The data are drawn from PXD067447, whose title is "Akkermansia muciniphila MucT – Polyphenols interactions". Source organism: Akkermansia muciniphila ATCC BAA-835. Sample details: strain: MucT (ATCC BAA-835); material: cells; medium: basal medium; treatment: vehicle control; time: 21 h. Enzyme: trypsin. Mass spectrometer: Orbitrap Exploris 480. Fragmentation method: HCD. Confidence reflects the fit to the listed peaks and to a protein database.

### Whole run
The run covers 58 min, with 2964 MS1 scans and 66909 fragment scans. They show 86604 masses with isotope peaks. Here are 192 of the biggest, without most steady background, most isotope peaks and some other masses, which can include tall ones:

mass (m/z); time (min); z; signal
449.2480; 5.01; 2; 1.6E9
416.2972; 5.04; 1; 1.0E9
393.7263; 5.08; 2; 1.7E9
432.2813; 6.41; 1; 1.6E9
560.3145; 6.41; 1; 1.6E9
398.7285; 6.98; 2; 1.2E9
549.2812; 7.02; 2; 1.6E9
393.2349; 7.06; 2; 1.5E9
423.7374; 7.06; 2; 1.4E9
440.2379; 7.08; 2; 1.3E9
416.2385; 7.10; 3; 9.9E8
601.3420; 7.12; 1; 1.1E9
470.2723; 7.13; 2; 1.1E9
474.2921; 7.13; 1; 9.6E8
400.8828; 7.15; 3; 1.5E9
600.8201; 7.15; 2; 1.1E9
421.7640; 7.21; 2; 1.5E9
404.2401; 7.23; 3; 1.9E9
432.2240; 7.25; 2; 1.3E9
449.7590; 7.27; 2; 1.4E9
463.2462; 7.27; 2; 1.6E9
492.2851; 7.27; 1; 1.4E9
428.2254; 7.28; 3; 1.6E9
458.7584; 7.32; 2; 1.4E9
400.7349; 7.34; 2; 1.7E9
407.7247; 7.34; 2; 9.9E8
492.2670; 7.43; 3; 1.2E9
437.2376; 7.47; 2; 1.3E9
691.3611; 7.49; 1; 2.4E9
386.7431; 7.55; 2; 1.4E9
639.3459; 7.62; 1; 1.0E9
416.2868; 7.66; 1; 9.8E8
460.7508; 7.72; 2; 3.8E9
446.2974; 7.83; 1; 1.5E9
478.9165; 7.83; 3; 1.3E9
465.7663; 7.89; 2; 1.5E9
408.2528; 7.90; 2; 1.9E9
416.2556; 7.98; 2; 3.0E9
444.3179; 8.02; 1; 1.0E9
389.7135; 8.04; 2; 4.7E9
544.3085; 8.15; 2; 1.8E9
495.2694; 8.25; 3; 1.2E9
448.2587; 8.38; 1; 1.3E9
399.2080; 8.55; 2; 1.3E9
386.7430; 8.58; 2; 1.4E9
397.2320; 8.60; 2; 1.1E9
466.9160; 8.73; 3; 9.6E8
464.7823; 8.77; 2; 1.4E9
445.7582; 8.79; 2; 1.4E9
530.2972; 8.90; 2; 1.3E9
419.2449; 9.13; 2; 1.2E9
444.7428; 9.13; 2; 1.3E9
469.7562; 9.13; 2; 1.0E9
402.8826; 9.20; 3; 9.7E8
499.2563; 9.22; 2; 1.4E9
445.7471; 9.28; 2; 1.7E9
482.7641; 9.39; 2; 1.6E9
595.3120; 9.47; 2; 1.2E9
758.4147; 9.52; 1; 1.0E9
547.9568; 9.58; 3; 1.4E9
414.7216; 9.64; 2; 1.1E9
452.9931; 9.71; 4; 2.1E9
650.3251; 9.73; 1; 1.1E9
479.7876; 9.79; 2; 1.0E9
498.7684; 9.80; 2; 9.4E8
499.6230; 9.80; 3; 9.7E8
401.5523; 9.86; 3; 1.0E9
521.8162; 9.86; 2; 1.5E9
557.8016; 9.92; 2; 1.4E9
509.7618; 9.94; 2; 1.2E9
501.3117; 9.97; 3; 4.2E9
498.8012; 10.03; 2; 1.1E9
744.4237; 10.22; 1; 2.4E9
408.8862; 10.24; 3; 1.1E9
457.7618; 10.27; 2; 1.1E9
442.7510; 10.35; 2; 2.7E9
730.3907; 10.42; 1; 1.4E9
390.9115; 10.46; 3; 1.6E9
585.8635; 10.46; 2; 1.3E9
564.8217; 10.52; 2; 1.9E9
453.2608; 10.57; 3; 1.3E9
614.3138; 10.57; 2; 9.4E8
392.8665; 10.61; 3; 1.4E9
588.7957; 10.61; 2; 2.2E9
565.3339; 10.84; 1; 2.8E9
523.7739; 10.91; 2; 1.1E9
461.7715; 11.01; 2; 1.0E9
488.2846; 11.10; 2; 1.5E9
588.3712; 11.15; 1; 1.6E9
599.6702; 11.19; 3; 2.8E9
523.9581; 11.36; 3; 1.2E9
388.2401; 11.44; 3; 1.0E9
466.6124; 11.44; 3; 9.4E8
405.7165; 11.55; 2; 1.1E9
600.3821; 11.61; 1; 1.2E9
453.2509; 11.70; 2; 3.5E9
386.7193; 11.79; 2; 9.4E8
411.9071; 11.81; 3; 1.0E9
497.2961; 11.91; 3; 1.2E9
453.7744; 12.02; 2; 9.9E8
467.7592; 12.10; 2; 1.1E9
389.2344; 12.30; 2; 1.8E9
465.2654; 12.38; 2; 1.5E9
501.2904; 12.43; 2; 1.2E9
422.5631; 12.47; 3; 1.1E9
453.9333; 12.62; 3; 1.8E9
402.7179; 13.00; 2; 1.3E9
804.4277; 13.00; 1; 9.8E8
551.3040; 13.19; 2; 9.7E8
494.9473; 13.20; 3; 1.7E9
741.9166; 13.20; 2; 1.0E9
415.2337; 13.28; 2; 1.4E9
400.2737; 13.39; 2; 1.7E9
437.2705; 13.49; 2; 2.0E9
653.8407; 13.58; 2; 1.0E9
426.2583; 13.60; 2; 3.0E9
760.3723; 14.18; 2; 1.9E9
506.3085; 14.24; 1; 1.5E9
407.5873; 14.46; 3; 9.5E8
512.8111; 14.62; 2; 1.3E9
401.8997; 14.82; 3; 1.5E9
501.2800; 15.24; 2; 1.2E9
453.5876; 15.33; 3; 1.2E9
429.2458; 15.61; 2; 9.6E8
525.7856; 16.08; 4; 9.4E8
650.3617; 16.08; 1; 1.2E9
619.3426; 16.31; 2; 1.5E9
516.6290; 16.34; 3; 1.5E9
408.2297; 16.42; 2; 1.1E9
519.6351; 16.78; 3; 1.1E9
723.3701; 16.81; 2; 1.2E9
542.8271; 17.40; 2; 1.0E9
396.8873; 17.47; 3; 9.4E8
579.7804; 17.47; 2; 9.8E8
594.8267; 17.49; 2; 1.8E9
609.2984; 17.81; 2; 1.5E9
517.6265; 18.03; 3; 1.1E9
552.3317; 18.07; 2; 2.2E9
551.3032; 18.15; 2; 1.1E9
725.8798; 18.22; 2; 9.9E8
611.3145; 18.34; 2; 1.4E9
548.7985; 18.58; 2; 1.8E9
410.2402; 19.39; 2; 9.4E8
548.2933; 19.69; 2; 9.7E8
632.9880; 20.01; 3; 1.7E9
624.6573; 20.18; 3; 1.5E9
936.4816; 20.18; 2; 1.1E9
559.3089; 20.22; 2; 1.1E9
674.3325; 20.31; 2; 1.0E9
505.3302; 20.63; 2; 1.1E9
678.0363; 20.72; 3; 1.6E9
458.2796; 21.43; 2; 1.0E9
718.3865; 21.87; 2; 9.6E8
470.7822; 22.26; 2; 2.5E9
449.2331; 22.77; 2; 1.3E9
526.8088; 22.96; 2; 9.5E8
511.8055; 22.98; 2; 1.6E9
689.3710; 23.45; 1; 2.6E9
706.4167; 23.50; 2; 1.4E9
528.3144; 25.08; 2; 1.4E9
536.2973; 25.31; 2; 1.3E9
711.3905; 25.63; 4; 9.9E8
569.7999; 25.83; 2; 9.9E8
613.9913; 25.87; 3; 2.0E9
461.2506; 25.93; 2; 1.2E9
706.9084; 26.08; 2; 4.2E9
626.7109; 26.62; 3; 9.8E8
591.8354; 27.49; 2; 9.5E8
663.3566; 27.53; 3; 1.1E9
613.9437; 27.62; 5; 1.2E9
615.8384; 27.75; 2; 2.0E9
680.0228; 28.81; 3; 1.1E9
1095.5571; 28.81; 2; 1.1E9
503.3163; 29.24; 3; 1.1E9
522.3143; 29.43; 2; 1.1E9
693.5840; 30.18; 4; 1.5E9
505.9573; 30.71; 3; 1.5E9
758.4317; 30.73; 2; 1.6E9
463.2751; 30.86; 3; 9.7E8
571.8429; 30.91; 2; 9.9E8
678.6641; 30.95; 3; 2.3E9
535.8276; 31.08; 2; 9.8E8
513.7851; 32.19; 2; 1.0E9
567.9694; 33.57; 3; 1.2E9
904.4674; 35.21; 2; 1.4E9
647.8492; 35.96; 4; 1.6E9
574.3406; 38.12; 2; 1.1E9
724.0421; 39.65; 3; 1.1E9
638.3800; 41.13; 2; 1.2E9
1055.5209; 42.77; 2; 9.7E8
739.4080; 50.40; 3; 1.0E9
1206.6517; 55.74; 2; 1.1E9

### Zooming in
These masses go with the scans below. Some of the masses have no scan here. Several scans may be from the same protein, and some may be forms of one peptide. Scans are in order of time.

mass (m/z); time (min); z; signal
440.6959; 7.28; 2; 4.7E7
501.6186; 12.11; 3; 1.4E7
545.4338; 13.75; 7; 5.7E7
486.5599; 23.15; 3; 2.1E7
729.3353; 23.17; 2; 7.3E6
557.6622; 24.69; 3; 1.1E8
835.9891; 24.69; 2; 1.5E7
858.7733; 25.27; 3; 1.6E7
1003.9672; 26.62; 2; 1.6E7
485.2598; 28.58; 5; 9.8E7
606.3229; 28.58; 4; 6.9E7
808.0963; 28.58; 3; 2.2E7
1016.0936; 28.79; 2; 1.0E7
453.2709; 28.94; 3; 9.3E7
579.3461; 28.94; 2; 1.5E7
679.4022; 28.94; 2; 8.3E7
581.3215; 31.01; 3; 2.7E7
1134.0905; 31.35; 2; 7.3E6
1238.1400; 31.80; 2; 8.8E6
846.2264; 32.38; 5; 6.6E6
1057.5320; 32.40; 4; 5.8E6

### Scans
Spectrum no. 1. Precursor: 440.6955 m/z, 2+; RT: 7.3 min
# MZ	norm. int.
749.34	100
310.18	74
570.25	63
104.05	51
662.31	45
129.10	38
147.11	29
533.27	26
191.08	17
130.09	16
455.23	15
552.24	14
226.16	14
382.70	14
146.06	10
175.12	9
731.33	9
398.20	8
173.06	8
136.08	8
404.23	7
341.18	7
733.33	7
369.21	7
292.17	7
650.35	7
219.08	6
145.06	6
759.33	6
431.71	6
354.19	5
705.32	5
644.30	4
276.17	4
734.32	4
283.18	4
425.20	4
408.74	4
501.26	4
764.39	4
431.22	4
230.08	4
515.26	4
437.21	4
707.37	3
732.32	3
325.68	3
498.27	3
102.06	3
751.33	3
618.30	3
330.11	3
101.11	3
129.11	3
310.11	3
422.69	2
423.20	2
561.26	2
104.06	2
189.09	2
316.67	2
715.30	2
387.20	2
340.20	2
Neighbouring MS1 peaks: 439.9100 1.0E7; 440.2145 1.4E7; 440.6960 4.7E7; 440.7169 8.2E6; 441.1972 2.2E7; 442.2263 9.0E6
Peak identities:
Imm-E	102.06
Imm-M	104.05
Imm-R	129.11
y1	175.12
a2	191.08
b2	219.08
y2	276.17
b3-H2O	330.11
y3-NH3	387.20
y3	404.23
y4-H2O	515.26
y4	533.27
y5-H2O	644.30
y5	662.31
y6-H2O	731.33
y6	749.34
Ranked matches:
1. MSEEQTR [99%]
Source protein: Phosphoglucomutase/phosphomannomutase alpha/beta/alpha domain I (Amuc_0155, B2ULV5)

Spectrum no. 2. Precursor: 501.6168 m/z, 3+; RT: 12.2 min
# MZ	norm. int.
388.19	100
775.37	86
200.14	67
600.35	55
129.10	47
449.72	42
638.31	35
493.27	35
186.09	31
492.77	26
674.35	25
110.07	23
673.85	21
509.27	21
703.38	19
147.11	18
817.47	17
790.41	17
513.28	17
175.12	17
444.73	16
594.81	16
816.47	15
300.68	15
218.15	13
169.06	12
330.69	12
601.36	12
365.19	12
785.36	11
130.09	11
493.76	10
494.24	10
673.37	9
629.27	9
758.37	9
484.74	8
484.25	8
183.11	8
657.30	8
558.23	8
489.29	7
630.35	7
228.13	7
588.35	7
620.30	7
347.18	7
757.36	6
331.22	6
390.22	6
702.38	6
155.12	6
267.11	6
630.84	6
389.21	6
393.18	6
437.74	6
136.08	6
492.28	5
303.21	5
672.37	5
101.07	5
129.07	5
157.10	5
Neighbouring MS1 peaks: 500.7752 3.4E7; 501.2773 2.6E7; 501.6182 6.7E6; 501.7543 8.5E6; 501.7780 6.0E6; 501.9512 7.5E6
Peak identities:
Imm-Q	101.07
Imm-Y	136.08
y1	175.12
y5++	300.68
y2	303.21
y5	600.35
b7	790.41
Ranked matches:
1. LGKYEQAIPAEKR [90%]
Source protein: Phosphoglucomutase/phosphomannomutase alpha/beta/alpha domain I (Amuc_0155, B2ULV5)
Likely co-fragmented peptide: NIHEYQAK (2+), giving y1 147.11, y2 218.15, b2 228.13, b3 365.19, b4 494.24, y4 509.27, y5 638.31, b5 657.30, y6 775.37, b6 785.36

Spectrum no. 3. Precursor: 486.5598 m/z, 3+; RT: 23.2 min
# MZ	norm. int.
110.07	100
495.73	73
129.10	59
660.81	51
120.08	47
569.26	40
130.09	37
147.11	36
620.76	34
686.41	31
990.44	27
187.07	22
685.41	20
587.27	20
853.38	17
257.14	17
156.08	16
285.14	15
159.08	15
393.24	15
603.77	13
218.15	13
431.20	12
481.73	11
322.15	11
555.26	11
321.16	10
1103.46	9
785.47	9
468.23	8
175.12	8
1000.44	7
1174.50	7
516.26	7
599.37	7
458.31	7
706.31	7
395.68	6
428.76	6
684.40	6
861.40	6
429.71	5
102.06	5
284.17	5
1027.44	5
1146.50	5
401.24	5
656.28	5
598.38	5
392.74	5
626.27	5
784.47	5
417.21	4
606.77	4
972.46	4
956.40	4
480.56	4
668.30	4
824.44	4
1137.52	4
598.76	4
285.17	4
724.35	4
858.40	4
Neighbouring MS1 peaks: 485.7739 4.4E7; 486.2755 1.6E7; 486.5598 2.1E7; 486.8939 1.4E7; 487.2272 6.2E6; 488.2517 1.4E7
Peak identities:
Imm-E	102.06
Imm-H	110.07
Imm-F	120.08
y1-H2O	129.10
y1-NH3	130.09
y1	147.11
y2	218.15
a2	257.14
b2	285.14
y3	321.16
b5++	322.15
b6++	395.68
b7++	431.20
y4	468.23
p-H2O+++	480.56
b8++	495.73
b9++	569.26
y10++	587.27
b10++	620.76
b5-NH3	626.27
b11++	656.28
y11++	660.81
y6	668.30
b7	861.40
b8	990.44
b9	1137.52
Ranked matches:
1. HFSRDFAEFCAK [99%]
Source protein: Phosphoglucomutase/phosphomannomutase alpha/beta/alpha domain I (Amuc_0155, B2ULV5)

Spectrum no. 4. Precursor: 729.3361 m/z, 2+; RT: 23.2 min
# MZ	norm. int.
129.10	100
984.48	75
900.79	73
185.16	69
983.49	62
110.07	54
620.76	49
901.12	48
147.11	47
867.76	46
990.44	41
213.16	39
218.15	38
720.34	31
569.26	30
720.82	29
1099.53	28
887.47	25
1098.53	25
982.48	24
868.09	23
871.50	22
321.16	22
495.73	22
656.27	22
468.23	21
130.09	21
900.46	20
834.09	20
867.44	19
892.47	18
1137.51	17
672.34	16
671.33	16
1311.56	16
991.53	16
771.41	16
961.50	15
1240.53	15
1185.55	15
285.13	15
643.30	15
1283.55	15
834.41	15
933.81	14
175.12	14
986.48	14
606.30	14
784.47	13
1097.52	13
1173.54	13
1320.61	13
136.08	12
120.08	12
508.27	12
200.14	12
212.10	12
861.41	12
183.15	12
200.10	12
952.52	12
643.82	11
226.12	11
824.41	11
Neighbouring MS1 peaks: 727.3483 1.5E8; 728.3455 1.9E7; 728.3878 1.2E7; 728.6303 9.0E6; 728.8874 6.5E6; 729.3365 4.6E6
Same neutral mass as scan 3, in a different charge state and at about the same time. The peaks in common include that scan's b8++, b9, b9++, b10++, y1, y2, y3 and y4.
Peak identities:
Imm-H	110.07
Imm-F	120.08
y1-H2O	129.10
y1-NH3	130.09
y1	147.11
y2-H2O	200.14
y2	218.15
b2	285.13
y3	321.16
y4	468.23
b8++	495.73
b9++	569.26
b10++	620.76
p-H2O++	720.34
p-NH3++	720.82
b7	861.41
b8	990.44
b9	1137.51
y10	1173.54
b10	1240.53
b11	1311.56
y11	1320.61
Ranked matches:
1. HFSRDFAEFCAK [99%]
Source protein: Phosphoglucomutase/phosphomannomutase alpha/beta/alpha domain I (Amuc_0155, B2ULV5)

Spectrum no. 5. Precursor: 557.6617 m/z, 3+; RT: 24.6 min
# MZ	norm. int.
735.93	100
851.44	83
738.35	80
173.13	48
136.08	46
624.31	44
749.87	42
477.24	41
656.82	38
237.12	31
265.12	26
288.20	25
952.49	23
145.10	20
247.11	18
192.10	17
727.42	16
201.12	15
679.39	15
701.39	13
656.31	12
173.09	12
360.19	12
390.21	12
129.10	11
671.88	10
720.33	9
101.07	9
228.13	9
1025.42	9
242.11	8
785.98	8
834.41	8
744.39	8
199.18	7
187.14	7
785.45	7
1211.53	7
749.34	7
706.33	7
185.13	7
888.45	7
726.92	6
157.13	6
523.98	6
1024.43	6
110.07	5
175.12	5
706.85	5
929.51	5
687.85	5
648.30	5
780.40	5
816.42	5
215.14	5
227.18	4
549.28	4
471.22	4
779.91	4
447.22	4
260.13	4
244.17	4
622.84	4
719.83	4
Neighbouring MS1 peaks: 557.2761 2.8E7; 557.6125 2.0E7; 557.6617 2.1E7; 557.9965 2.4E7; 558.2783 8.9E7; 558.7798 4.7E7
Peak identities:
y1-H2O	129.10
a2	173.13
b2	201.12
y11++	622.84
y12++	679.39
y13-H2O++	726.92
b13++	727.42
y13++	735.93
y14++	785.45
Ranked matches:
1. TVLLRPELFNRGGAK [90%]
Source protein: Phosphoglucomutase/phosphomannomutase alpha/beta/alpha domain I (Amuc_0155, B2ULV5)
Likely co-fragmented peptide: YTLNFSSGAR (2+), giving y1 175.12, b2 265.12, y4 390.21, y5 477.24, y6 624.31, y7 738.35, y8 851.44, y9 952.49

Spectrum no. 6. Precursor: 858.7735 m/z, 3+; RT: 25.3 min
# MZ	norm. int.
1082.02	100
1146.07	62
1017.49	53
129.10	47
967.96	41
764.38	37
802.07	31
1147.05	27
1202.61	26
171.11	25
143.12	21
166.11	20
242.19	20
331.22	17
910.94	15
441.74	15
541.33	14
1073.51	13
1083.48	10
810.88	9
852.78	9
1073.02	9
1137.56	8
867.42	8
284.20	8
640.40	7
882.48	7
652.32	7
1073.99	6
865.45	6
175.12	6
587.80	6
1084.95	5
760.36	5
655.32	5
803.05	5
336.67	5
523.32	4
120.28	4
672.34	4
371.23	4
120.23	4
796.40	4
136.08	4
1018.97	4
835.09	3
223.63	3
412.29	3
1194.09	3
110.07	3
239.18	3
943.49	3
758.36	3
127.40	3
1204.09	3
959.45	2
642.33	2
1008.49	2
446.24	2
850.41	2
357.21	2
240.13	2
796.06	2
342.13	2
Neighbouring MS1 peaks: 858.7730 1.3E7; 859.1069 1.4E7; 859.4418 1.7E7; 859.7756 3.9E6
Peak identities:
Imm-Y	136.08
a2	143.12
y2++	166.11
b2	171.11
y1	175.12
y3++	223.63
int. IK	242.19
b3	284.20
y2	331.22
y5++	336.67
int. PED	342.13
int. KEV	357.21
int. IKE	371.23
b4	412.29
y7++	441.74
y3	446.24
b5-H2O	523.32
b5	541.33
y9++	587.80
b6	640.40
y10++	652.32
y5-NH3	655.32
y5	672.34
y12++	760.36
y19+++	764.38
y20+++	802.07
y13++	810.88
y21+++	835.09
p-H2O+++	852.78
y7-NH3	865.45
y14++	867.42
y7	882.48
y15++	910.94
y16-NH3++	959.45
y16++	967.96
y17-H2O++	1008.49
y17++	1017.49
y18-H2O++	1073.02
y18-NH3++	1073.51
y18++	1082.02
y19-NH3++	1137.56
y19++	1146.07
y20-NH3++	1194.09
y20++	1202.61
Ranked matches:
1. AVIKEVNSLTSEEYEPLPEDRR [99%]
Source protein: Phosphoglucomutase/phosphomannomutase alpha/beta/alpha domain I (Amuc_0155, B2ULV5)

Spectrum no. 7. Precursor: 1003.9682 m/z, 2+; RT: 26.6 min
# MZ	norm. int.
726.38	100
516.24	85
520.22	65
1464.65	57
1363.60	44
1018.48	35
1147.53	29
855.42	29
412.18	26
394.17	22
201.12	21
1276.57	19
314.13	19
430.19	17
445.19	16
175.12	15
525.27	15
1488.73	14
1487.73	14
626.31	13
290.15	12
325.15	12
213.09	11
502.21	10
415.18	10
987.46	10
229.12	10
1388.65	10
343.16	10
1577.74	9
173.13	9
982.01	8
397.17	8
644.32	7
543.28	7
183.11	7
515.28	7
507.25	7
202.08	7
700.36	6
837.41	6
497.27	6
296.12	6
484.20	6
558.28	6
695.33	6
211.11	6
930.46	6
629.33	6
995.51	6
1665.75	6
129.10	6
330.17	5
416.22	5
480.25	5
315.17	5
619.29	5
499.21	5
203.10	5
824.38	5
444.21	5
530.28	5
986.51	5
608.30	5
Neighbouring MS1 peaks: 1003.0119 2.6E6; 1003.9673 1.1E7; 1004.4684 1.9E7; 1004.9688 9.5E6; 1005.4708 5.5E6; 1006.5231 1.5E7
Peak identities:
y1	175.12
a2	201.12
int. NS	202.08
b2-H2O	211.11
b2	229.12
y2	290.15
b3-H2O	325.15
b3	343.16
b4-H2O	412.18
int. NSLT	416.22
b4	430.19
y4-NH3	499.21
a5	515.28
y4	516.24
b5-H2O	525.27
b5	543.28
b6-H2O	626.31
y5	629.33
b6	644.32
y6	726.38
y7-H2O	837.41
y7	855.42
y8	1018.48
y9	1147.53
y10	1276.57
y11	1363.60
y12	1464.65
y13	1577.74
Ranked matches:
1. EVNSLTSEEYEPLPEDR [99%]
Source protein: Phosphoglucomutase/phosphomannomutase alpha/beta/alpha domain I (Amuc_0155, B2ULV5)

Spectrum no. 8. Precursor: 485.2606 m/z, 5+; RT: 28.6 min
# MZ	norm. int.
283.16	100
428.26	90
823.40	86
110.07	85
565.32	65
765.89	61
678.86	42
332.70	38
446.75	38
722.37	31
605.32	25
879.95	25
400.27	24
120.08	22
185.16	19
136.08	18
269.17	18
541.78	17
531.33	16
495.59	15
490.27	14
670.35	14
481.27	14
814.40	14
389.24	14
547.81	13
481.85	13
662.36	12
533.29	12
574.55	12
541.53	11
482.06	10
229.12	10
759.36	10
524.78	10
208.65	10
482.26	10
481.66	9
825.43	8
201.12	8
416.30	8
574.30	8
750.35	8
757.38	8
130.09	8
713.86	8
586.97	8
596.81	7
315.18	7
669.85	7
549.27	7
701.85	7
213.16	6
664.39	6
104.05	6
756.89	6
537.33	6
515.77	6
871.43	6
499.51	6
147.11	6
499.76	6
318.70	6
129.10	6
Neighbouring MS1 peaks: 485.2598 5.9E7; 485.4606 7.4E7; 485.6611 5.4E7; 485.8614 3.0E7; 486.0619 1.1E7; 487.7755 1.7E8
Peak identities:
Imm-M	104.05
Imm-H	110.07
Imm-F	120.08
y1-H2O	129.10
y1-NH3	130.09
Imm-Y	136.08
y1	147.11
int. VL-CO	185.16
int. LD-CO	201.12
y3++	208.65
int. VL	213.16
int. LD	229.12
b5++	283.16
b3	315.18
b6++	332.70
b7++	389.24
a4	400.27
y3	416.30
b4	428.26
b8++	446.75
b9-H2O++	481.27
p-H2O^5	481.66
b9++	490.27
b13+++	495.59
b10-H2O++	524.78
y4	531.33
b14+++	533.29
y8++	547.81
y13+++	549.27
b5	565.32
y14+++	586.97
y9-NH3++	596.81
y9++	605.32
y5	662.36
b6	664.39
y10-H2O++	669.85
y10-NH3++	670.35
y10++	678.86
y11-NH3++	713.86
y11++	722.37
y12-H2O++	756.89
y12-NH3++	757.38
y12++	765.89
y13-H2O++	814.40
y13++	823.40
y6	825.43
y14-NH3++	871.43
y14++	879.95
Ranked matches:
1. RGTLHVLDSSFDRIYMDRLK [99%]
Source protein: Phosphoglucomutase/phosphomannomutase alpha/beta/alpha domain I (Amuc_0155, B2ULV5)

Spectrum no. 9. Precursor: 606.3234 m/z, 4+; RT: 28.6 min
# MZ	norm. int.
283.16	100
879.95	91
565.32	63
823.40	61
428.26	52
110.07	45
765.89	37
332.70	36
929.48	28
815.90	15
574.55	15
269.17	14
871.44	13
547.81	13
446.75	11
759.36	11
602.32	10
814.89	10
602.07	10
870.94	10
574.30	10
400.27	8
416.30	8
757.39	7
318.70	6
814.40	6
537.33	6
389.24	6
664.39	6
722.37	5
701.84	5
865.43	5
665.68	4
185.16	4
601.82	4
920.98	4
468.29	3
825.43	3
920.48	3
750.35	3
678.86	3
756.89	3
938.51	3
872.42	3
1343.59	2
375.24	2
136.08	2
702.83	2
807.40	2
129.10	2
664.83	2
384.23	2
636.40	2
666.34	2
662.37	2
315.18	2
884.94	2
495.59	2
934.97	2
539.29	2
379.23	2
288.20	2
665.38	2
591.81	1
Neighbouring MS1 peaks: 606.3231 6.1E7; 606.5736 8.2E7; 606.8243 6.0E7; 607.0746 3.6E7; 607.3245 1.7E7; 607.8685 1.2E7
The same neutral mass as scan 8, at another charge and at about the same time. Recurring here: that scan's y5, y6, y8++, y10++, y11++, y12++, y13++ and y14++.
Peak identities:
Imm-H	110.07
y1-H2O	129.10
Imm-Y	136.08
b5++	283.16
b3	315.18
b6++	332.70
b7++	389.24
a4	400.27
y3	416.30
b4	428.26
b8++	446.75
b13+++	495.59
a5	537.33
y8-NH3++	539.29
y8++	547.81
b5	565.32
p-H2O++++	601.82
p-NH3++++	602.07
p-NH3++++ 13C	602.32
y5	662.37
b6	664.39
b12++	664.83
y16+++	665.68
y10++	678.86
y11++	722.37
y12++	765.89
y13-H2O++	814.40
y13-NH3++	814.89
y13++	823.40
y6	825.43
y14-H2O++	870.94
y14-NH3++	871.44
y14++	879.95
y15-H2O++	920.48
y15-H2O++ 13C	920.98
y15++	929.48
y7	938.51
Ranked matches:
1. RGTLHVLDSSFDRIYMDRLK [99%]
Source protein: Phosphoglucomutase/phosphomannomutase alpha/beta/alpha domain I (Amuc_0155, B2ULV5)

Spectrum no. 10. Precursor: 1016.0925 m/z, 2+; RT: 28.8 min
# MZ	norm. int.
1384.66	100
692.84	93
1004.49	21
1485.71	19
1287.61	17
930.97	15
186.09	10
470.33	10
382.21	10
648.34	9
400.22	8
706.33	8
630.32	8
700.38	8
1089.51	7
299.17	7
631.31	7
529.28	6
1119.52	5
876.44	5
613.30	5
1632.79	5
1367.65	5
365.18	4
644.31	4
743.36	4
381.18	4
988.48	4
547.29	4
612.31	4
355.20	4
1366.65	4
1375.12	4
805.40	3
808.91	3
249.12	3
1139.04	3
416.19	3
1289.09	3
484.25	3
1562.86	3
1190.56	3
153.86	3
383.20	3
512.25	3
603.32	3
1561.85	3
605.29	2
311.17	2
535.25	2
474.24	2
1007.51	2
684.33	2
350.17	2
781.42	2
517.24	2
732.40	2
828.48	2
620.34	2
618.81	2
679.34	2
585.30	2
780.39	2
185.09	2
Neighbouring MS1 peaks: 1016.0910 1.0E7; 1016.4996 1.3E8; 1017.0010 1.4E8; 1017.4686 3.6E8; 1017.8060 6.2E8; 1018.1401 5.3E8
Peak identities:
y4	470.33
b9-H2O++	484.25
b12++	618.81
b15++	781.42
y16++	828.48
b15	1561.85
b15 13C	1562.86
Ranked matches:
1. IVYSNLHGTGGHIIVPLLK [60%]
2. something unlisted [40%]
Source protein: Phosphoglucomutase/phosphomannomutase alpha/beta/alpha domain I (Amuc_0155, B2ULV5), if the peptide is right
Likely co-fragmented peptide: ANLTFTPPADGAAVTMQNGR (2+), giving b2 186.09, b3 299.17, b4 400.22, y4 474.24, b5 547.29, b6 648.34, y6 706.33, y7 805.40, y8 876.44, y10 1004.49, y11 1119.52, y12 1190.56, y13 1287.61, y14 1384.66, y15 1485.71

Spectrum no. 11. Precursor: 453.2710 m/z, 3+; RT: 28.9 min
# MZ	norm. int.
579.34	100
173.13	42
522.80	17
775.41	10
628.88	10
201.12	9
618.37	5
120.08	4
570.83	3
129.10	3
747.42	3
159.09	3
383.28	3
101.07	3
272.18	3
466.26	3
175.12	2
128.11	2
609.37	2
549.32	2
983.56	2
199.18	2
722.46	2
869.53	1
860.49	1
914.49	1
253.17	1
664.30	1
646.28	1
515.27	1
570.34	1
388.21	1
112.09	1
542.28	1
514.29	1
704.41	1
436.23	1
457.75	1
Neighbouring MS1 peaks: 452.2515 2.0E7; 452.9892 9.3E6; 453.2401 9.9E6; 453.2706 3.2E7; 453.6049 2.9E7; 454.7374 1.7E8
Compared with scan 5, this peptide measures about 313.17 Da lighter. Recurring here: that scan's b2. Shifted by that mass, divided by the ion's charge: scan 5's y11++ to 466.26 (y7++ here), y12++ to 522.80 (y8++ here), y13++ to 579.34 (y9++ here), y14++ to 628.88 (y10++ here).
Peak identities:
Imm-R-NH3	112.09
Imm-F	120.08
a2	173.13
y1	175.12
b2	201.12
int. LLR	383.28
y6++	388.21
y3	436.23
y7-NH3++	457.75
y7++	466.26
y8-NH3++	514.29
y8++	522.80
y4	549.32
y9-H2O++	570.34
y9-NH3++	570.83
y9++	579.34
y10++	628.88
y6	775.41
y7-NH3	914.49
Ranked matches:
1. TVLLRPELFNR [99%]
Source protein: Phosphoglucomutase/phosphomannomutase alpha/beta/alpha domain I (Amuc_0155, B2ULV5)

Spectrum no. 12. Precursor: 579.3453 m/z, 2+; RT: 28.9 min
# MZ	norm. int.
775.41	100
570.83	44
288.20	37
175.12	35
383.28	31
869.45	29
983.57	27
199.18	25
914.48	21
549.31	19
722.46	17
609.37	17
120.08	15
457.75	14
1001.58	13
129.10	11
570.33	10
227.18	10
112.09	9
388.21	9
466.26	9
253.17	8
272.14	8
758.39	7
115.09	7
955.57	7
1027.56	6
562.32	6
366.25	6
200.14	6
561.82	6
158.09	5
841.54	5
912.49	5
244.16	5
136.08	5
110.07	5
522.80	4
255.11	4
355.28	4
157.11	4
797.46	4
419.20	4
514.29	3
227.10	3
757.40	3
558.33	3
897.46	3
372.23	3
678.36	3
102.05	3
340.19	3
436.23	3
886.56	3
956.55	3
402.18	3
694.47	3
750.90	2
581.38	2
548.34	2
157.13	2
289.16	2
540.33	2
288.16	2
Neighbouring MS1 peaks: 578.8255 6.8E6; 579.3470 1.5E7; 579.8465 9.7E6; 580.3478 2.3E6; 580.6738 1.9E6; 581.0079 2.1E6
Compared with scan 11, the neutral mass is about 200.12 Da lighter. The two peak together, so the shorter may have broken off the longer in the ion source. Recurring here: that scan's y1, y3, y4, y6, y6++, y7++ and y8++.
Peak identities:
Imm-E	102.05
Imm-R-NH3	112.09
Imm-F	120.08
y1-H2O	157.11
y1-NH3	158.09
y1	175.12
a2	199.18
int. PE	227.10
b2	227.18
y2-NH3	272.14
y2	289.16
int. PEL	340.19
a3	355.28
b3-NH3	366.25
b3	383.28
y6++	388.21
y3-NH3	419.20
y3	436.23
y7-NH3++	457.75
y7++	466.26
y8-NH3++	514.29
y8++	522.80
y4	549.31
p-H2O++	570.33
p-NH3++	570.83
a5	581.38
b5	609.37
y5	678.36
a6	694.47
b6	722.46
y6-H2O	757.40
y6-NH3	758.39
y6	775.41
y7-NH3	914.48
a8	955.57
b8	983.57
Ranked matches:
1. LLRPELFNR [99%]
Source protein: Phosphoglucomutase/phosphomannomutase alpha/beta/alpha domain I (Amuc_0155, B2ULV5)

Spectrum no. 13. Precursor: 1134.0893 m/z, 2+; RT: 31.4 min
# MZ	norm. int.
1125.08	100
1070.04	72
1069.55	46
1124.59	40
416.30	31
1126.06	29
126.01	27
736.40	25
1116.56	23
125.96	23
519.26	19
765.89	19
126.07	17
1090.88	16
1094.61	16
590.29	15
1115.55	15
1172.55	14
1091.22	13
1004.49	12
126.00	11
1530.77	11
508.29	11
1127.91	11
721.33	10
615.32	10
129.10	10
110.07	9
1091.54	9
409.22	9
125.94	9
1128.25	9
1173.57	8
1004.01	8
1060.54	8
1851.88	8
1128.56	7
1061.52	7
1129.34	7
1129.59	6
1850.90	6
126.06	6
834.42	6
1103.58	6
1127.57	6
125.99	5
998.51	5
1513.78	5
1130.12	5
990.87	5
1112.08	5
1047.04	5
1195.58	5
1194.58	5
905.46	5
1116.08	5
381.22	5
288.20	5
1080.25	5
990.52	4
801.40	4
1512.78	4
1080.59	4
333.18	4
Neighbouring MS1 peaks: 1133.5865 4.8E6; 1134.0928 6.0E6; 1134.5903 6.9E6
Peak identities:
Imm-H	110.07
y1-H2O	129.10
a4	381.22
b4	409.22
y3	416.30
b5	508.29
b7	736.40
y12++	765.89
b17++	1004.01
b18++	1060.54
y8	1094.61
p-H2O++	1124.59
p-NH3++	1125.08
b11	1172.55
y12-H2O	1512.78
y12-NH3	1513.78
y12	1530.77
b16	1850.90
Ranked matches:
1. GTLHVLDSSFDRIYMDRLK selected as M+1 [90%]
Source protein: Phosphoglucomutase/phosphomannomutase alpha/beta/alpha domain I (Amuc_0155, B2ULV5)

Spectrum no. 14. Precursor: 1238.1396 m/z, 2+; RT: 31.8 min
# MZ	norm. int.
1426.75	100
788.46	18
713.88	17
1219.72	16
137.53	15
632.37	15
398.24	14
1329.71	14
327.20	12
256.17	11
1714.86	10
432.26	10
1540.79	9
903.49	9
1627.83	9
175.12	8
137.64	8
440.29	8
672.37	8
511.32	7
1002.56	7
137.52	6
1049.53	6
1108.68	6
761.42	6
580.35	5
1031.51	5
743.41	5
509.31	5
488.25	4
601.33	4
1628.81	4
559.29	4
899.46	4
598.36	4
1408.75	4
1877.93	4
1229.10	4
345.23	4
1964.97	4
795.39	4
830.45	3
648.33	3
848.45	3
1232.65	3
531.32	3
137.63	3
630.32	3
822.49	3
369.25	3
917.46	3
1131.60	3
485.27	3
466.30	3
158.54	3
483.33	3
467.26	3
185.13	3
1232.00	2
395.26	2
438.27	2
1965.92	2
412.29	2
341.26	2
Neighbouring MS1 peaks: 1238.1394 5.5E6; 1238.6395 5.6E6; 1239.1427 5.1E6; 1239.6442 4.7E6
Peak identities:
y1	175.12
b2	185.13
b3	256.17
int. AALA	327.20
a4	341.26
y3	345.23
b4	369.25
a5	412.29
y4	432.26
b5	440.29
a6	483.33
b6	511.32
y5	531.32
b7-H2O	580.35
b7	598.36
y6	632.37
y14++	713.88
b8-H2O	743.41
b8	761.42
y8	788.46
b9-H2O	830.45
b9	848.45
y9	903.49
y10	1002.56
b11-H2O	1031.51
b11	1049.53
y11	1131.60
y12	1232.65
y13	1329.71
y14-H2O	1408.75
y14	1426.75
y15	1540.79
y16	1627.83
y17	1714.86
y18	1877.93
y19	1964.97
Ranked matches:
1. IAALAASYSSNPPTEVDGVTVSGIR [99%]
Source protein: Phosphoglucomutase/phosphomannomutase alpha/beta/alpha domain I (Amuc_0155, B2ULV5)

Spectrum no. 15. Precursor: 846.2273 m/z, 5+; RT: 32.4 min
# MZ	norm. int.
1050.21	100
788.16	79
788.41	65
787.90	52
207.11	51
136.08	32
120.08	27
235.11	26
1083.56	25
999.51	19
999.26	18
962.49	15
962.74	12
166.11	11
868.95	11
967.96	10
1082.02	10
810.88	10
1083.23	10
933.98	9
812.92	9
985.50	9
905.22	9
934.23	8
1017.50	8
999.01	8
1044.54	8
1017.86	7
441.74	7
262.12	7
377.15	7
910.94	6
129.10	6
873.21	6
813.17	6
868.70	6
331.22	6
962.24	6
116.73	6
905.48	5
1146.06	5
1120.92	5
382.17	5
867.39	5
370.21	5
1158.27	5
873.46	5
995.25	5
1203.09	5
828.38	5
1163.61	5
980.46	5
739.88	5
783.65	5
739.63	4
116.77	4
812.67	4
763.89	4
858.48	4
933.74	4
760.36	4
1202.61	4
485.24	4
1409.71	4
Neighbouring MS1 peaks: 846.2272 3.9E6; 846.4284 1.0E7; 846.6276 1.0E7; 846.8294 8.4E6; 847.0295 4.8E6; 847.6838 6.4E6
Against scan 6, this peptide measures about 1652.80 Da heavier. The peaks in common include scan 6's y12++, y13++, y15++, y16++, y17++, y18++, y19++ and y20++.
Peak identities:
Imm-F	120.08
Imm-Y	136.08
y2++	166.11
a2	207.11
b2	235.11
int. FN	262.12
y2	331.22
int. GAQL	370.21
int. FND	377.15
b3	382.17
y7++	441.74
y12++	760.36
y13++	810.88
y15++	910.94
y16++	967.96
b9	980.46
y25+++	985.50
y17++	1017.50
y26+++	1017.86
y27+++	1050.21
y18++	1082.02
y28+++	1083.23
y28+++ 13C	1083.56
y29+++	1120.92
y19++	1146.06
y30+++	1163.61
y20++	1202.61
p+++	1409.71
Ranked matches:
1. AYFNDGAQLVPPHDKAVIKEVNSLTSEEYEPLPEDRR [99%]
Source protein: Phosphoglucomutase/phosphomannomutase alpha/beta/alpha domain I (Amuc_0155, B2ULV5)

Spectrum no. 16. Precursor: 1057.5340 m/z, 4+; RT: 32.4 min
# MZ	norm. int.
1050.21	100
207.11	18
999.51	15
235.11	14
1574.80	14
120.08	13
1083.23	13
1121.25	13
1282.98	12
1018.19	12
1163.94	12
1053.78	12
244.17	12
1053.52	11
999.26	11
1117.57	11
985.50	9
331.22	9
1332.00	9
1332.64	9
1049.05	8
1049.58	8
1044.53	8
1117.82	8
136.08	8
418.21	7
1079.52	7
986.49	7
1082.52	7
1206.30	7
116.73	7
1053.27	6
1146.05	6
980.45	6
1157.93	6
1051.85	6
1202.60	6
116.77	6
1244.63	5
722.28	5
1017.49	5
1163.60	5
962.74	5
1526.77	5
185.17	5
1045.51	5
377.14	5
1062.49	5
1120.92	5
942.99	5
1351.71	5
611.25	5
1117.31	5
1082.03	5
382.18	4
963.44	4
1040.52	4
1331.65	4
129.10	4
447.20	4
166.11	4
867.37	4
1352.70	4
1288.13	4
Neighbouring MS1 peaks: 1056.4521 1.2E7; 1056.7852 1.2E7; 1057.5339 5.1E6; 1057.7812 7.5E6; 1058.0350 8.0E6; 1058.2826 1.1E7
Same neutral mass as scan 15, at another charge and at about the same time. The peaks in common include that scan's y18++, y19++, y20++, y25+++, y27+++, y28+++, y29+++ and y30+++.
Peak identities:
Imm-F	120.08
Imm-Y	136.08
y2++	166.11
a2	207.11
b2	235.11
y2	331.22
int. FND	377.14
b3	382.18
int. PPHD	447.20
b5	611.25
b7-NH3	722.28
b8	867.37
b9-NH3	963.44
b9	980.45
y25+++	985.50
y17++	1017.49
y27+++	1050.21
p-NH3++++	1053.27
p-NH3++++ 13C	1053.52
p-NH3++++ 13C2	1053.78
b10-NH3	1062.49
b10	1079.52
y18++	1082.03
y18++ 13C	1082.52
y28+++	1083.23
y29+++	1120.92
y29+++ 13C	1121.25
y19++	1146.05
y30+++	1163.60
y30+++ 13C	1163.94
y20++	1202.60
y32+++	1206.30
y33+++	1244.63
y35+++	1331.65
y23++	1351.71
y27++	1574.80
Ranked matches:
1. AYFNDGAQLVPPHDKAVIKEVNSLTSEEYEPLPEDRR [90%]
Source protein: Phosphoglucomutase/phosphomannomutase alpha/beta/alpha domain I (Amuc_0155, B2ULV5)

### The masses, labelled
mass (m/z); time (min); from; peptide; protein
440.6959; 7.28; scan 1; MSEEQTR; Phosphoglucomutase/phosphomannomutase alpha/beta/alpha domain I (B2ULV5)
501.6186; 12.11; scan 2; LGKYEQAIPAEKR; Phosphoglucomutase/phosphomannomutase alpha/beta/alpha domain I (B2ULV5)
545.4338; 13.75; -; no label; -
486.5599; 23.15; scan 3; HFSRDFAEFCAK; Phosphoglucomutase/phosphomannomutase alpha/beta/alpha domain I (B2ULV5)
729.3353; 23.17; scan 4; HFSRDFAEFCAK; Phosphoglucomutase/phosphomannomutase alpha/beta/alpha domain I (B2ULV5)
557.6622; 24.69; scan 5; TVLLRPELFNRGGAK; Phosphoglucomutase/phosphomannomutase alpha/beta/alpha domain I (B2ULV5)
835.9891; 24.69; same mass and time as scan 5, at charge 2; TVLLRPELFNRGGAK; Phosphoglucomutase/phosphomannomutase alpha/beta/alpha domain I (B2ULV5)
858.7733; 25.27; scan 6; AVIKEVNSLTSEEYEPLPEDRR; Phosphoglucomutase/phosphomannomutase alpha/beta/alpha domain I (B2ULV5)
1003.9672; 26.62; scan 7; EVNSLTSEEYEPLPEDR; Phosphoglucomutase/phosphomannomutase alpha/beta/alpha domain I (B2ULV5)
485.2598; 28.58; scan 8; RGTLHVLDSSFDRIYMDRLK; Phosphoglucomutase/phosphomannomutase alpha/beta/alpha domain I (B2ULV5)
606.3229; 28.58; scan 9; RGTLHVLDSSFDRIYMDRLK; Phosphoglucomutase/phosphomannomutase alpha/beta/alpha domain I (B2ULV5)
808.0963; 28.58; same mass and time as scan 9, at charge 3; RGTLHVLDSSFDRIYMDRLK; Phosphoglucomutase/phosphomannomutase alpha/beta/alpha domain I (B2ULV5)
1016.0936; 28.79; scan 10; IVYSNLHGTGGHIIVPLLK (uncertain); Phosphoglucomutase/phosphomannomutase alpha/beta/alpha domain I (B2ULV5), if the peptide is right
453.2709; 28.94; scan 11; TVLLRPELFNR; Phosphoglucomutase/phosphomannomutase alpha/beta/alpha domain I (B2ULV5)
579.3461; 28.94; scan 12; LLRPELFNR; Phosphoglucomutase/phosphomannomutase alpha/beta/alpha domain I (B2ULV5)
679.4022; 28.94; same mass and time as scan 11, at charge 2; TVLLRPELFNR; Phosphoglucomutase/phosphomannomutase alpha/beta/alpha domain I (B2ULV5)
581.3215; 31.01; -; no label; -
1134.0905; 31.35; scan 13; GTLHVLDSSFDRIYMDRLK selected as M+1; Phosphoglucomutase/phosphomannomutase alpha/beta/alpha domain I (B2ULV5)
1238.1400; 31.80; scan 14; IAALAASYSSNPPTEVDGVTVSGIR; Phosphoglucomutase/phosphomannomutase alpha/beta/alpha domain I (B2ULV5)
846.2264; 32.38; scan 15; AYFNDGAQLVPPHDKAVIKEVNSLTSEEYEPLPEDRR; Phosphoglucomutase/phosphomannomutase alpha/beta/alpha domain I (B2ULV5)
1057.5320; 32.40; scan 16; AYFNDGAQLVPPHDKAVIKEVNSLTSEEYEPLPEDRR; Phosphoglucomutase/phosphomannomutase alpha/beta/alpha domain I (B2ULV5)

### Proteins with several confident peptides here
- Scans 1, 2, 3, 4, 5, 6, 7, 8, 9, 11, 12, 13, 14, 15 and 16: 12 peptides of Phosphoglucomutase/phosphomannomutase alpha/beta/alpha domain I (Amuc_0155, B2ULV5). These scans cover residues 147-158, 208-278, 437-449, 455-461 and 545-569 of its 651 residues. Scan 10 may belong here too.